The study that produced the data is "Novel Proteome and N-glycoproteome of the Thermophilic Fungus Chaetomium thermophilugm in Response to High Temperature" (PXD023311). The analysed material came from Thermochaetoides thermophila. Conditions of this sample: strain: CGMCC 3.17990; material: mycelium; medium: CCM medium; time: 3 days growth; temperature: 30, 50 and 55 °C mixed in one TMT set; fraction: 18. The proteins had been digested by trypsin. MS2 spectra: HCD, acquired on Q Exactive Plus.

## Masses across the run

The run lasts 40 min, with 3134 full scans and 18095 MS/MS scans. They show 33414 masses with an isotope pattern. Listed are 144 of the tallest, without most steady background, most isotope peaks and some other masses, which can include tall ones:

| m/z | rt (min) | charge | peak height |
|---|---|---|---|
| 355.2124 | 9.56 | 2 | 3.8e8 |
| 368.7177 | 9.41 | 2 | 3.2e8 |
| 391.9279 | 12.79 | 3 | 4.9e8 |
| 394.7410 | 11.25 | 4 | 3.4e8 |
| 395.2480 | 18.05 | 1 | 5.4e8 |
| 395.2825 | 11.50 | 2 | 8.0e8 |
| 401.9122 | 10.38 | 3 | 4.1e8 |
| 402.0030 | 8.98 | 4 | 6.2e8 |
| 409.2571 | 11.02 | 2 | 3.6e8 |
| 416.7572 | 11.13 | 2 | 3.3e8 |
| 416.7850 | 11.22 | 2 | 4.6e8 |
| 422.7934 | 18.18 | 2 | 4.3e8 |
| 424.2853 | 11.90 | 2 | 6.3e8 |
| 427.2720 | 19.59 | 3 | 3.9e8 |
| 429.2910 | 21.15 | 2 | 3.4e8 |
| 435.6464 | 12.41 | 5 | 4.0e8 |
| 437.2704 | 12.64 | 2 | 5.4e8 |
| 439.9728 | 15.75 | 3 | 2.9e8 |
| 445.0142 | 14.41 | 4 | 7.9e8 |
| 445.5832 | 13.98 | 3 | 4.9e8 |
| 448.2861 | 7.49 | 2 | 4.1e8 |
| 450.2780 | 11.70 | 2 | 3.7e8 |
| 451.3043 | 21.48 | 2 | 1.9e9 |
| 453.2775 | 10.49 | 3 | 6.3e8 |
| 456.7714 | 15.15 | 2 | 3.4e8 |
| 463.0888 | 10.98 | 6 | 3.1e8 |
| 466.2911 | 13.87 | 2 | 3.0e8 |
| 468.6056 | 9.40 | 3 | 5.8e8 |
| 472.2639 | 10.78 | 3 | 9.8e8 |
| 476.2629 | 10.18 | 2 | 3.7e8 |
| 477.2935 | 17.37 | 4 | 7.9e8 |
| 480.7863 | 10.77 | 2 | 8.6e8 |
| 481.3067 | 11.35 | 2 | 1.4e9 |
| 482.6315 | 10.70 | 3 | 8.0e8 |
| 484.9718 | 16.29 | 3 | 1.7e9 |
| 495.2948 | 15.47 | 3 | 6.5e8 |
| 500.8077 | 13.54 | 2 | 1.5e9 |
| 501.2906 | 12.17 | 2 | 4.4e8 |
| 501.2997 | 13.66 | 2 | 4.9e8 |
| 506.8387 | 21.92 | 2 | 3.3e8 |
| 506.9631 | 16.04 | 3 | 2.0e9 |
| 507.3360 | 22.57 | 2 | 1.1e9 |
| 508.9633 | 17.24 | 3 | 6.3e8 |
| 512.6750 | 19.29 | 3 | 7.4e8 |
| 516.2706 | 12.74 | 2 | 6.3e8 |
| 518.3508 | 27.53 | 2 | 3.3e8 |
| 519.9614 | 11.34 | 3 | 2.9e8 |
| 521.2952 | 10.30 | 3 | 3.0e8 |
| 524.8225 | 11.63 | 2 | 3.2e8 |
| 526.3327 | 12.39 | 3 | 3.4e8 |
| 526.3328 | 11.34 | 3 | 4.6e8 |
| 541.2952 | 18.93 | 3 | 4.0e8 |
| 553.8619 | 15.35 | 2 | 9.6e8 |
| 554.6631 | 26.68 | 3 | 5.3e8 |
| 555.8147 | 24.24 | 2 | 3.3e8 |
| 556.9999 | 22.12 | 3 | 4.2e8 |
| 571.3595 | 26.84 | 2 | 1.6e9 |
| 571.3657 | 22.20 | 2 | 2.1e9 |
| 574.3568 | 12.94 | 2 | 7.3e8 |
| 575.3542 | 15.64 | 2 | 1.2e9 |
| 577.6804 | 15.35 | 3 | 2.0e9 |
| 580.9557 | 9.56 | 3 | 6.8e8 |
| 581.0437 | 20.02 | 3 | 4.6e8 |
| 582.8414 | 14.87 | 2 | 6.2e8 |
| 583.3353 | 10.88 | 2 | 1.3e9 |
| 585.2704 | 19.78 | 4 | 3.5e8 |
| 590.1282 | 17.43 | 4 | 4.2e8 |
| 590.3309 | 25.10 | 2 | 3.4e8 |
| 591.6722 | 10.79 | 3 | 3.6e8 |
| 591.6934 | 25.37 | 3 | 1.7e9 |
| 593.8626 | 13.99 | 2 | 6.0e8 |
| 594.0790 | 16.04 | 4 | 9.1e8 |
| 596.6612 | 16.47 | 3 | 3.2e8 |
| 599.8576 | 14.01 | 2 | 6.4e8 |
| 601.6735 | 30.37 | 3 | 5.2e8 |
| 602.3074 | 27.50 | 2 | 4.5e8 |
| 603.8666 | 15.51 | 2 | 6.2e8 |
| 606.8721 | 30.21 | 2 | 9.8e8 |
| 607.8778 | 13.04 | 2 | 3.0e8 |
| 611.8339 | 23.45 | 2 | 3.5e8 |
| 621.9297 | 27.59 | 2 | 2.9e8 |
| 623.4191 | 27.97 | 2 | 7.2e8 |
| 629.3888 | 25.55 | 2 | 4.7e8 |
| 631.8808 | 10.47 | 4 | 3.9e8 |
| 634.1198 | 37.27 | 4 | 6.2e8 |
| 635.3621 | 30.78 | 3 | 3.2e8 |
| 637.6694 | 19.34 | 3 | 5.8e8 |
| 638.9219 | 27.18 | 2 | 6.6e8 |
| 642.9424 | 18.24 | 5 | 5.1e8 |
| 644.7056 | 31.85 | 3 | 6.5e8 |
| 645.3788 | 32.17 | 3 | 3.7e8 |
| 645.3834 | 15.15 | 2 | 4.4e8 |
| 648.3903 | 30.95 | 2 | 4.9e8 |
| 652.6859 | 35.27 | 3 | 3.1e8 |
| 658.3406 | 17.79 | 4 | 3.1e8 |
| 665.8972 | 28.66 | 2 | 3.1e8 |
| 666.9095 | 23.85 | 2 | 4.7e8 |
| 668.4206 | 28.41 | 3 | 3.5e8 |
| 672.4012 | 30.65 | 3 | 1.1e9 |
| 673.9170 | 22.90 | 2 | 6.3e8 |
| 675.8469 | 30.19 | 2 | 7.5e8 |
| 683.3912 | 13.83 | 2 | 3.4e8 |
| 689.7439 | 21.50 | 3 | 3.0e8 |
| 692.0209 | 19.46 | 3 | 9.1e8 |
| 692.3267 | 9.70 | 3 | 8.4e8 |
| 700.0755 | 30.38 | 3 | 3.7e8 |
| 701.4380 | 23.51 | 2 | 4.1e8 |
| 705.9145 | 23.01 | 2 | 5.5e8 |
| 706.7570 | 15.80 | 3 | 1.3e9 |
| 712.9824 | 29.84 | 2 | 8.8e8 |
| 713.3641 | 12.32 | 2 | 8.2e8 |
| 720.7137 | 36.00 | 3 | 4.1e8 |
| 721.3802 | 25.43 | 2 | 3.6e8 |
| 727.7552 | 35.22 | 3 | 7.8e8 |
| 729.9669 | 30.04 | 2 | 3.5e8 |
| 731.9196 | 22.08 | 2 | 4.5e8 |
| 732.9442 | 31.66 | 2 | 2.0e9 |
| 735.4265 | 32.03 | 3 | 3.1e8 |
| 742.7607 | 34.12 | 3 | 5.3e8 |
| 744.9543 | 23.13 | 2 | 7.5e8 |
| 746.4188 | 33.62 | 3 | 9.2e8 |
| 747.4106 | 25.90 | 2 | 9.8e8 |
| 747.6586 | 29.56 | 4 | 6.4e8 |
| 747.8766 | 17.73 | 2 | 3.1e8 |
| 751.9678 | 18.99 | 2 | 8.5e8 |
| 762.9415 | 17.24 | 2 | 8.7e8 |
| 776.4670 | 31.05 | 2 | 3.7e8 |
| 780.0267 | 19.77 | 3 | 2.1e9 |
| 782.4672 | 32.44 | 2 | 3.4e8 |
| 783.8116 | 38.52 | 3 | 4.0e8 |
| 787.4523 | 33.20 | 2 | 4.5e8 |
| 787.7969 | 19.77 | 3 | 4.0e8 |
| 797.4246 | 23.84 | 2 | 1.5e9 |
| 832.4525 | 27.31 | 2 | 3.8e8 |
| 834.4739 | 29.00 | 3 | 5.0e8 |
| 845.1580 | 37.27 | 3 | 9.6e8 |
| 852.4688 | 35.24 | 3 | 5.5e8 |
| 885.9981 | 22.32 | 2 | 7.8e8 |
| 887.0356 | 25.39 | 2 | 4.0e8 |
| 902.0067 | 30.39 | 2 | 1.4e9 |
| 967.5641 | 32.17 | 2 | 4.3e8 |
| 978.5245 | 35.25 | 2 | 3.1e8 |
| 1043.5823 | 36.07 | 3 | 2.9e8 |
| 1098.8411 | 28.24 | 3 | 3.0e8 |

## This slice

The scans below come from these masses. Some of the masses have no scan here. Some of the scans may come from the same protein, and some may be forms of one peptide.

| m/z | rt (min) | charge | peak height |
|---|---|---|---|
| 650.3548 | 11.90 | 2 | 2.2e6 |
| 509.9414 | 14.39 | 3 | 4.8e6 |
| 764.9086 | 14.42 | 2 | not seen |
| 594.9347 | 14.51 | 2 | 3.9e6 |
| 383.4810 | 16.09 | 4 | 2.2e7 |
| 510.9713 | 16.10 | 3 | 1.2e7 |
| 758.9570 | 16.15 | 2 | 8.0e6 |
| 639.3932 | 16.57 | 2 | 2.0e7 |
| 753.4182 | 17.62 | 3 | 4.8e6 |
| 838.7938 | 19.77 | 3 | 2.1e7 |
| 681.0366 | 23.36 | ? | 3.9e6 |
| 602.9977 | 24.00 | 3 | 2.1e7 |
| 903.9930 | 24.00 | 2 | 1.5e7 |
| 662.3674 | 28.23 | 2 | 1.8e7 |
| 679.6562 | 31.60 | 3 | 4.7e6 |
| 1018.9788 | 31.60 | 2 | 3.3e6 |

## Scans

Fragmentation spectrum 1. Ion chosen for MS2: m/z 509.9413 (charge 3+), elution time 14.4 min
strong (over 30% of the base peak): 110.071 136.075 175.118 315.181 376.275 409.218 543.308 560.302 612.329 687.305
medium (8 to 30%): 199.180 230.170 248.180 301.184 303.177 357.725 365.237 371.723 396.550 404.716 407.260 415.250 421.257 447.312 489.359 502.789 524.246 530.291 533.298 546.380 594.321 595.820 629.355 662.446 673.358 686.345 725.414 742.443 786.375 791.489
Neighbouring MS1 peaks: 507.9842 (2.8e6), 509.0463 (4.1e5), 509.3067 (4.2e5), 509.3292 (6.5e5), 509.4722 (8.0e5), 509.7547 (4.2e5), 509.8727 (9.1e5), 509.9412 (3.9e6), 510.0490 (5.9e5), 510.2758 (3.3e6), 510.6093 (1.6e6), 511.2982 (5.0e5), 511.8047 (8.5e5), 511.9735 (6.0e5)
Explained peaks:
- y1 +R, 175.118
- y3 +AY, 409.218
- y4 +D, 524.246
- y5 +Y, 687.305
- y6 +V, 786.375
- b4, 629.355
- b4^2, 315.181
- b5 +I, 742.443
- b5^2, 371.723
- b6^2 +V, 421.257
- b7^2 +Y, 502.789
- b8^2 +D, 560.302
- b9^2 +A, 595.820
- b4-NH3, 612.329
- b5-NH3, 725.414
- imm. Y, 136.075
- cleaved tag, 230.170
Best candidate: (+229.16)-RGGEIVYDAYR
Confidence: near certain, 99%
Source protein: Uncharacterized protein (CTHT_0055930, G0SC49, Chaetomium thermophilum)

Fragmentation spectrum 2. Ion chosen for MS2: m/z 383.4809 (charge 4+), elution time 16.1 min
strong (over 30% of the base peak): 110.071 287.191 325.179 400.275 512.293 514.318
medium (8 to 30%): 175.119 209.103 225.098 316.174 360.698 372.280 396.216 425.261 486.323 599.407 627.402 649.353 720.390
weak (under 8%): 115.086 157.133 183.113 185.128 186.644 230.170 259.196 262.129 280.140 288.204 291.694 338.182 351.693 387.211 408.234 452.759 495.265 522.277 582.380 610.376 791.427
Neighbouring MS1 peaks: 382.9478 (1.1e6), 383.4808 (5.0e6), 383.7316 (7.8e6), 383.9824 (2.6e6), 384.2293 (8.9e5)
Explained peaks:
- y1 +R, 175.119
- y2 +I, 288.204
- y3 +H, 425.261
- y4 +S, 512.293
- y5 +H, 649.353
- y5^2, 325.179
- y6 +A, 720.390
- y6^2, 360.698
- y7 +A, 791.427
- y7^2, 396.216
- y8^2 +I, 452.759
- b1 +(+229.16)-G, 287.191
- b2 +L, 400.275
- b3 +N, 514.318
- b4 +L, 627.402
- y3-NH3, 408.234
- y4-NH3, 495.265
- y5-H2O^2, 316.174
- y6-H2O^2, 351.693
- y7-H2O^2, 387.211
- b4-NH3, 610.376
- a1, 259.196
- a2, 372.280
- a3, 486.323
- a4, 599.407
- int(IA-CO), 157.133
- int(IA), 185.128
- int(AH), 209.103
- int(HS), 225.098
- int(AAH), 280.140
- int(SHI), 338.182
- imm. H, 110.071
- cleaved tag, 230.170
Best candidate: (+229.16)-GLNLIAAHSHIR
Confidence: near certain, 99%
Source protein: RuvB-like helicase (CTHT_0006170, G0RYC2, Chaetomium thermophilum)

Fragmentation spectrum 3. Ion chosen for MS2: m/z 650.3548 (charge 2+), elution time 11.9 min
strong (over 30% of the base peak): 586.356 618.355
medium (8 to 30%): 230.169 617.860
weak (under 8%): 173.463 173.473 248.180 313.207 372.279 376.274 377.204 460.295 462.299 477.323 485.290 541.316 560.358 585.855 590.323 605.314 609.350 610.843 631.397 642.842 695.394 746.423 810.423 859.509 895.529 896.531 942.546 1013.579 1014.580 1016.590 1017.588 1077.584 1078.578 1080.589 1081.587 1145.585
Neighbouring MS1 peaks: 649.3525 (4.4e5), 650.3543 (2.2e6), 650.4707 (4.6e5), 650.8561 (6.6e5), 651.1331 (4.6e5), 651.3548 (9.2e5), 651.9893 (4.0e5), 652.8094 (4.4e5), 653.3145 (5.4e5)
Explained peaks:
- y1 +K(+229.16), 376.274
- y2 +T, 477.323
- y4 +AM(+15.99), 695.394
- y5 +D, 810.423
- b1 +(+229.16)-M(+15.99), 377.204
- b3 +ID, 605.314
- y2-NH3, 460.295
- y3-CH4SO, 560.358
- y4-CH4SO, 631.397
- y5-CH4SO, 746.423
- y6-CH4SO, 859.509
- b3-CH4SO, 541.316
- a2, 462.299
- precursor-CH4SO^2, 618.355
- cleaved tag, 230.169
Best candidate: (+229.16)-M(+15.99)IDAM(+15.99)TK(+229.16)
Confidence: very likely, 90%
Source protein: RuvB-like helicase (CTHT_0006170, G0RYC2, Chaetomium thermophilum)

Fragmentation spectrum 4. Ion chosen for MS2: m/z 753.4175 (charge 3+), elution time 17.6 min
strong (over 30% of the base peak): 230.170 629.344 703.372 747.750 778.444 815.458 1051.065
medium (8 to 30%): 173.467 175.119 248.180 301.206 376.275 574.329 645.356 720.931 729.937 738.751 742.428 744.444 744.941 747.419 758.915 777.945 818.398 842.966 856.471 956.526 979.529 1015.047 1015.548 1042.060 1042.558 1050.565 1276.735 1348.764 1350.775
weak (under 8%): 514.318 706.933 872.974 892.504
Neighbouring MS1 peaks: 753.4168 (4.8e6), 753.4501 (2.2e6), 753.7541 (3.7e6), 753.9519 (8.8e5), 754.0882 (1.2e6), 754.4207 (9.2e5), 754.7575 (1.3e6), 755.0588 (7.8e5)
Explained peaks:
- y1 +R, 175.119
- y5, 574.329
- y6 +E, 703.372
- y7 +N(+0.98), 818.398
- y9^2 +NK(+229.16), 645.356
- y11^2 +NI, 758.915
- y12^2 +L, 815.458
- y13^2 +D, 872.974
- y15^2 +NV, 979.529
- b1 +(+229.16)-A, 301.206
- b3 +NV, 514.318
- b4 +D, 629.344
- b5 +L, 742.428
- b6 +N, 856.471
- b9^2 +INK(+229.16), 720.931
- b10^2 +N(+0.98), 778.444
- b11^2 +E, 842.966
- b12^2 +V, 892.504
- b13^2 +Q, 956.526
- precursor-H2O^3, 747.419
- precursor-NH3^3, 747.750
- cleaved tag, 230.170
Best candidate: (+229.16)-ANVDLNINK(+229.16)N(+0.98)EVQATR
Confidence: near certain, 99%
Source protein: isopentenyl-diphosphate Delta-isomerase (CTHT_0033420, G0S5S2, Chaetomium thermophilum)

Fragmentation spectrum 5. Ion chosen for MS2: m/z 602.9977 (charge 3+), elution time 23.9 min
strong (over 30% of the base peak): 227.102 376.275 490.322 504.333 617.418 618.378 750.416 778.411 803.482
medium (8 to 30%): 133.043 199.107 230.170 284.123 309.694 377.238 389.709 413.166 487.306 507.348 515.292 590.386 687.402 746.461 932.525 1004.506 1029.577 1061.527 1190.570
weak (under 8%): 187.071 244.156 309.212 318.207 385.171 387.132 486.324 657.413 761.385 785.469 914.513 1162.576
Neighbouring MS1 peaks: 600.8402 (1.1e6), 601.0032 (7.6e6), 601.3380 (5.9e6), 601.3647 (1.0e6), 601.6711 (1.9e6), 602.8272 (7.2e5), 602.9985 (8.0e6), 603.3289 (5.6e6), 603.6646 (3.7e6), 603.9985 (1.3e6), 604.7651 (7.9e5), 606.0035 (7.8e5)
Explained peaks:
- y1 +K(+229.16), 376.275
- y2 +Q, 504.333
- y3 +L, 617.418
- y3^2, 309.212
- y4 +E, 746.461
- y5 +G, 803.482
- y6 +E, 932.525
- y7 +P, 1029.577
- y7^2, 515.292
- b1 +(+229.16)-F, 377.238
- b2 +L, 490.322
- b3 +Q, 618.378
- b4 +C(+57.02), 778.411
- b6 +PE, 1004.506
- b7 +G, 1061.527
- b8 +E, 1190.570
- y2-H2O, 486.324
- y2-NH3, 487.306
- y2-NH3^2, 244.156
- y5-H2O, 785.469
- y6-H2O, 914.513
- b4-NH3, 761.385
- a3, 590.386
- a4, 750.416
- a8, 1162.576
- int(EG), 187.071
- int(PE-CO), 199.107
- int(PE), 227.102
- int(PEG), 284.123
- int(C(+57.02)PE), 387.132
- int(PEGE), 413.166
- imm. C(cam), 133.043
- cleaved tag, 230.170
Best candidate: (+229.16)-FLQC(+57.02)PEGELQK(+229.16)
Confidence: near certain, 99%
Source protein: RuvB-like helicase (CTHT_0006170, G0RYC2, Chaetomium thermophilum)

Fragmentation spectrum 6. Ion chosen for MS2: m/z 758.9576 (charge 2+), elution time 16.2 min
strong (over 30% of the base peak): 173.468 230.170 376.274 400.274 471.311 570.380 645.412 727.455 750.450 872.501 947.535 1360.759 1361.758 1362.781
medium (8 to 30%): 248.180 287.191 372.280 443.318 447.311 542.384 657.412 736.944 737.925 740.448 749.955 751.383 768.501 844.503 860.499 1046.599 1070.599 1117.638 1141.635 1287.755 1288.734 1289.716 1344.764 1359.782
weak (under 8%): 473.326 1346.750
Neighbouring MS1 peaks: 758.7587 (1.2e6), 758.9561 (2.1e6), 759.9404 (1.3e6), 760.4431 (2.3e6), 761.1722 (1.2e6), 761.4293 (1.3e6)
Explained peaks:
- y1 +K(+229.16), 376.274
- y2 +A, 447.311
- y4 +PT, 645.412
- y6 +TN, 860.499
- y7 +S, 947.535
- y8 +V, 1046.599
- y9 +A, 1117.638
- b1 +(+229.16)-G, 287.191
- b2 +L, 400.274
- b3 +A, 471.311
- b4 +V, 570.380
- b5 +S, 657.412
- b7 +TN, 872.501
- b9 +PT, 1070.599
- b10 +A, 1141.635
- b6-H2O, 740.448
- a2, 372.280
- a3, 443.318
- a4, 542.384
- a7, 844.503
- precursor-H2O^2, 749.955
- precursor-NH3^2, 750.450
- cleaved tag, 230.170
Best candidate: (+229.16)-GLAVSTNPTAK(+229.16)
Confidence: near certain, 99%
Source protein: Uncharacterized protein (CTHT_0002710, G0RZE8, Chaetomium thermophilum)

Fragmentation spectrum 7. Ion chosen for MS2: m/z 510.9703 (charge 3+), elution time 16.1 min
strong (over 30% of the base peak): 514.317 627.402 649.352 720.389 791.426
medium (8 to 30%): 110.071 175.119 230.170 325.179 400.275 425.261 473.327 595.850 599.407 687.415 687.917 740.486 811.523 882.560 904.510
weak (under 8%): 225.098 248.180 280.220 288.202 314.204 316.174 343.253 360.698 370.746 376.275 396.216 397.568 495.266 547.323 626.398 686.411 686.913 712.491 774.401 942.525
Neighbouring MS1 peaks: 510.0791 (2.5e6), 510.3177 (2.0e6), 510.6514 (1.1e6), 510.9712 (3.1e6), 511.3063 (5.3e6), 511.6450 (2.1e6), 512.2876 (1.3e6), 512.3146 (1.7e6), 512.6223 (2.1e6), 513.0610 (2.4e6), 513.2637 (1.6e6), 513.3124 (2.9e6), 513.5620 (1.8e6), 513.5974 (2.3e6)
Same neutral mass as scan 2, at another charge and at about the same time. Recurring here: scan 2's y2, y3, y5, y5^2, y6, y6^2, y7 and y7^2.
Explained peaks:
- y1 +R, 175.119
- y2 +I, 288.202
- y3 +H, 425.261
- y5 +HS, 649.352
- y5^2, 325.179
- y6 +A, 720.389
- y6^2, 360.698
- y7 +A, 791.426
- y7^2, 396.216
- y8 +I, 904.510
- b2 +(+229.16)-GL, 400.275
- b3 +N, 514.317
- b4 +L, 627.402
- b5 +I, 740.486
- b6 +A, 811.523
- b7 +A, 882.560
- y4-NH3, 495.266
- y5-H2O^2, 316.174
- y7-NH3, 774.401
- a4, 599.407
- a5, 712.491
- int(HS), 225.098
- imm. H, 110.071
- cleaved tag, 230.170
Best candidate: (+229.16)-GLNLIAAHSHIR
Confidence: near certain, 99%
Source protein: RuvB-like helicase (CTHT_0006170, G0RYC2, Chaetomium thermophilum)

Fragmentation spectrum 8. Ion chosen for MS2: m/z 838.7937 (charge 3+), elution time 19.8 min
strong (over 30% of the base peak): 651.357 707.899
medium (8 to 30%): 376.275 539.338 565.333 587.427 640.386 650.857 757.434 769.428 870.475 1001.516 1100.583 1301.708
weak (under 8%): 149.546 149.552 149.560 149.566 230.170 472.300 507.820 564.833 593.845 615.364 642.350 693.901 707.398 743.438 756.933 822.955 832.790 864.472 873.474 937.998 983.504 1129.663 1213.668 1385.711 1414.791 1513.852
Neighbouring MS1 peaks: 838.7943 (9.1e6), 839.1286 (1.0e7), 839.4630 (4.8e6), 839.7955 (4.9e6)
Explained peaks:
- y1 +K(+229.16), 376.275
- y2 +Y, 539.338
- y3 +T, 640.386
- y4 +E, 769.428
- y5 +T, 870.475
- y6 +M, 1001.516
- y7 +V, 1100.583
- y8 +I, 1213.668
- y10 +GD, 1385.711
- b1 +(+229.16)-K(+229.16), 587.427
- b5^2, 472.300
- b6^2 +A, 507.820
- b7 +D, 1129.663
- b7^2, 565.333
- b8^2 +G, 593.845
- b9 +D, 1301.708
- b9^2, 651.357
- b10 +I, 1414.791
- b10^2, 707.899
- b11 +V, 1513.852
- b11^2, 757.434
- b12^2 +M, 822.955
- b13^2 +T, 873.474
- b14^2 +E, 937.998
- y6-H2O, 983.504
- b9-H2O^2, 642.350
- b13-H2O^2, 864.472
- precursor-H2O^3, 832.790
- cleaved tag, 230.170
Best candidate: (+229.16)-K(+229.16)PTASADGDIVMTETYK(+229.16)
Confidence: near certain, 99%
Source protein: Ubiquitin carboxyl-terminal hydrolase (CTHT_0011600, G0S0X7, Chaetomium thermophilum)

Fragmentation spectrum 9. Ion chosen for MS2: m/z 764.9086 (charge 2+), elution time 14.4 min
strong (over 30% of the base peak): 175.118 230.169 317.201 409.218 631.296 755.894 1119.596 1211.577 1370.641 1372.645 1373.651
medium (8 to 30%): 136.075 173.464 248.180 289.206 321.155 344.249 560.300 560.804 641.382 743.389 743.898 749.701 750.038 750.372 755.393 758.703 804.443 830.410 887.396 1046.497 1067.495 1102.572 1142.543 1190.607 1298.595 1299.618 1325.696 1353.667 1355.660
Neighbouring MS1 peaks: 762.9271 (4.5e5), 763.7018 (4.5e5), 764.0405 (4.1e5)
Explained peaks:
- y1 +R, 175.118
- y3 +AY, 409.218
- y10, 1142.543
- b8, 1119.596
- b8^2, 560.300
- y2-NH3, 321.155
- b8-NH3, 1102.572
- precursor-NH3^2, 755.894
- imm. Y, 136.075
- cleaved tag, 230.169
- b8^2 M+1, 560.804
Best candidate: (+229.16)-RGGEIVYDAYR selected as M+1
Confidence: toss-up, 55%
Source protein: Uncharacterized protein (CTHT_0055930, G0SC49, Chaetomium thermophilum), if the peptide is right

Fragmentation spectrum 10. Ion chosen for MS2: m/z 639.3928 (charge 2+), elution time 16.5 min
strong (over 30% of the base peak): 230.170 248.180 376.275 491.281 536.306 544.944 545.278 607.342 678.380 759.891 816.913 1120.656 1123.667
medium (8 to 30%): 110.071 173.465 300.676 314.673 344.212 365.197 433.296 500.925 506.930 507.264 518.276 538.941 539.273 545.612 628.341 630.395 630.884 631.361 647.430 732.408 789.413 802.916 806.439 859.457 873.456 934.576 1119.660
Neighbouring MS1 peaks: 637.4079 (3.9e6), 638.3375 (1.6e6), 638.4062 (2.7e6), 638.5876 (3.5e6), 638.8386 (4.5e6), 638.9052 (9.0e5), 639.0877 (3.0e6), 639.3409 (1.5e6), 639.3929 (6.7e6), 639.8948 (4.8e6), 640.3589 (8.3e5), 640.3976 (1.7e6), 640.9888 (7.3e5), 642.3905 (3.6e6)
Explained peaks:
- y1 +K(+229.16), 376.275
- y2 +G, 433.296
- y4 +TL, 647.430
- y7 +SSI, 934.576
- b1 +(+229.16)-N, 344.212
- b3 +SS, 518.276
- b4 +I, 631.361
- b5 +T, 732.408
- precursor-H2O^2, 630.395
- precursor-NH3^2, 630.884
- cleaved tag, 230.170
Best candidate: (+229.16)-NSSITLGK(+229.16)
Confidence: near certain, 99%
Source protein: Putative phosphoinositide binding protein (CTHT_0036770, G0S7L6, Chaetomium thermophilum)

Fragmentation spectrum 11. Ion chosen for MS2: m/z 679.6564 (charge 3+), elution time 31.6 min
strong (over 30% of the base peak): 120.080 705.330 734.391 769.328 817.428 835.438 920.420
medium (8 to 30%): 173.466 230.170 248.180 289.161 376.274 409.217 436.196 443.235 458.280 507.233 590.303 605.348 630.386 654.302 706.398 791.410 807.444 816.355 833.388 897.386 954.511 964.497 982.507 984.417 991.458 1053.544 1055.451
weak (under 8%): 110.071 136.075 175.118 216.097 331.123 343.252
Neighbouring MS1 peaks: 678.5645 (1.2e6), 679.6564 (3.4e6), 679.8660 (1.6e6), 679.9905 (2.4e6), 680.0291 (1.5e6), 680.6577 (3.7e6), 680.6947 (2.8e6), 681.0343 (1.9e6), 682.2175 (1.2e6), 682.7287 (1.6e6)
Explained peaks:
- y1 +R, 175.118
- y3 +GG, 289.161
- y4 +M(+15.99), 436.196
- y5 +A, 507.233
- y6 +F, 654.302
- y7 +D, 769.328
- y8 +Q, 897.386
- y9 +S, 984.417
- y10 +A, 1055.451
- b1 +(+229.16)-L, 343.252
- b2 +D, 458.280
- b3 +F, 605.348
- b4 +E, 734.391
- b5 +T, 835.438
- b6 +F, 982.507
- b7 +A, 1053.544
- y5-CH4SO, 443.235
- y6-CH4SO, 590.303
- y7-CH4SO, 705.330
- y8-CH4SO, 833.388
- y9-CH4SO, 920.420
- y10-CH4SO, 991.458
- b5-H2O, 817.428
- b6-H2O, 964.497
- a4, 706.398
- a5, 807.444
- a6, 954.511
- int(SQ), 216.097
- int(SQD), 331.123
- imm. F, 120.080
- cleaved tag, 230.170
Best candidate: (+229.16)-LDFETFASQDFAM(+15.99)GGR
Confidence: near certain, 99%
Source protein: Uncharacterized protein (CTHT_0002710, G0RZE8, Chaetomium thermophilum)

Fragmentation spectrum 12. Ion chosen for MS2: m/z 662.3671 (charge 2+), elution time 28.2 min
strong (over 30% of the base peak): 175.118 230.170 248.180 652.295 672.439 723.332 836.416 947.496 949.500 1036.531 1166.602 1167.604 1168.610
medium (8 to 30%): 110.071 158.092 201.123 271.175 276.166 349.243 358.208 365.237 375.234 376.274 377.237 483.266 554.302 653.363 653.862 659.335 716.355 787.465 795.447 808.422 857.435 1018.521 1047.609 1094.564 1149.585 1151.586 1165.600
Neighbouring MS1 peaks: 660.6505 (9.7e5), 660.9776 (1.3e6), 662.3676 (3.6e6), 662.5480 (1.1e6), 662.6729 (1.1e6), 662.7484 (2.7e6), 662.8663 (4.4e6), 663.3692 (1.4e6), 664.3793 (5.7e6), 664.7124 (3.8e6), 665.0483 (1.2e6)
Explained peaks:
- y1 +R, 175.118
- y3 +SI, 375.234
- y6 +ALI, 672.439
- y7 +D, 787.465
- y8 +C(+57.02), 947.496
- b1 +(+229.16)-F, 377.237
- b3 +C(+57.02)D, 652.295
- b4 +A, 723.332
- b5 +L, 836.416
- b6 +I, 949.500
- b7 +S, 1036.531
- y1-NH3, 158.092
- y2-NH3, 271.175
- y3-NH3, 358.208
- b7-H2O, 1018.521
- a1, 349.243
- a5, 808.422
- precursor-H2O^2, 653.363
- int(IS), 201.123
- cleaved tag, 230.170
- precursor-H2O^2 M+1, 653.862
Best candidate: (+229.16)-FC(+57.02)DALISIR
Confidence: near certain, 99%
Source protein: Glycine cleavage system P protein (CTHT_0010930, G0S0R1, Chaetomium thermophilum)

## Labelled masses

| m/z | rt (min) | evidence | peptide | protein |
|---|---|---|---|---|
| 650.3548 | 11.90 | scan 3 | (+229.16)-M(+15.99)IDAM(+15.99)TK(+229.16) | RuvB-like helicase (G0RYC2) |
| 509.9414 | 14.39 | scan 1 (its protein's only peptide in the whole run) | (+229.16)-RGGEIVYDAYR | Uncharacterized protein (G0SC49) (rests on one peptide) |
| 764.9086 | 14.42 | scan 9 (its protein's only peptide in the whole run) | (+229.16)-RGGEIVYDAYR selected as M+1 (uncertain) | Uncharacterized protein (G0SC49), if the peptide is right (rests on one peptide) |
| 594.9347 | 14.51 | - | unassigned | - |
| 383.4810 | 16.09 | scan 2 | (+229.16)-GLNLIAAHSHIR | RuvB-like helicase (G0RYC2) |
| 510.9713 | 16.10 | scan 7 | (+229.16)-GLNLIAAHSHIR | RuvB-like helicase (G0RYC2) |
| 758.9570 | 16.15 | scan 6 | (+229.16)-GLAVSTNPTAK(+229.16) | Uncharacterized protein (G0RZE8) |
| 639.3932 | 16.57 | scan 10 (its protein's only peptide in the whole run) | (+229.16)-NSSITLGK(+229.16) | Putative phosphoinositide binding protein (G0S7L6) (rests on one peptide) |
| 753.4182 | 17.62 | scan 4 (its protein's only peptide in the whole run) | (+229.16)-ANVDLNINK(+229.16)N(+0.98)EVQATR | isopentenyl-diphosphate Delta-isomerase (G0S5S2) (rests on one peptide) |
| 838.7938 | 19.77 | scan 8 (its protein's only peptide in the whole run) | (+229.16)-K(+229.16)PTASADGDIVMTETYK(+229.16) | Ubiquitin carboxyl-terminal hydrolase (G0S0X7) (rests on one peptide) |
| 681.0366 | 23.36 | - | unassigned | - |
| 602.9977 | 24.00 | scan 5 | (+229.16)-FLQC(+57.02)PEGELQK(+229.16) | RuvB-like helicase (G0RYC2) |
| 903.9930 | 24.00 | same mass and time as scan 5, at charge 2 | (+229.16)-FLQC(+57.02)PEGELQK(+229.16) | RuvB-like helicase (G0RYC2) |
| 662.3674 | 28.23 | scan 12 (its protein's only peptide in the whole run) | (+229.16)-FC(+57.02)DALISIR | Glycine cleavage system P protein (G0S0R1) (rests on one peptide) |
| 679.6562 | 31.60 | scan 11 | (+229.16)-LDFETFASQDFAM(+15.99)GGR | Uncharacterized protein (G0RZE8) |
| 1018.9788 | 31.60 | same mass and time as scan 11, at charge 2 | (+229.16)-LDFETFASQDFAM(+15.99)GGR | Uncharacterized protein (G0RZE8) |

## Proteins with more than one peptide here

- Scans 2, 3, 5 and 7: 3 peptides of RuvB-like helicase (CTHT_0006170, G0RYC2, Chaetomium thermophilum). These scans cover residues 17-28, 177-183 and 223-233 of its 488 residues.
- Scans 6 and 11: 2 peptides of Uncharacterized protein (CTHT_0002710, G0RZE8, Chaetomium thermophilum). These scans cover residues 214-229 and 237-247 of its 267 residues.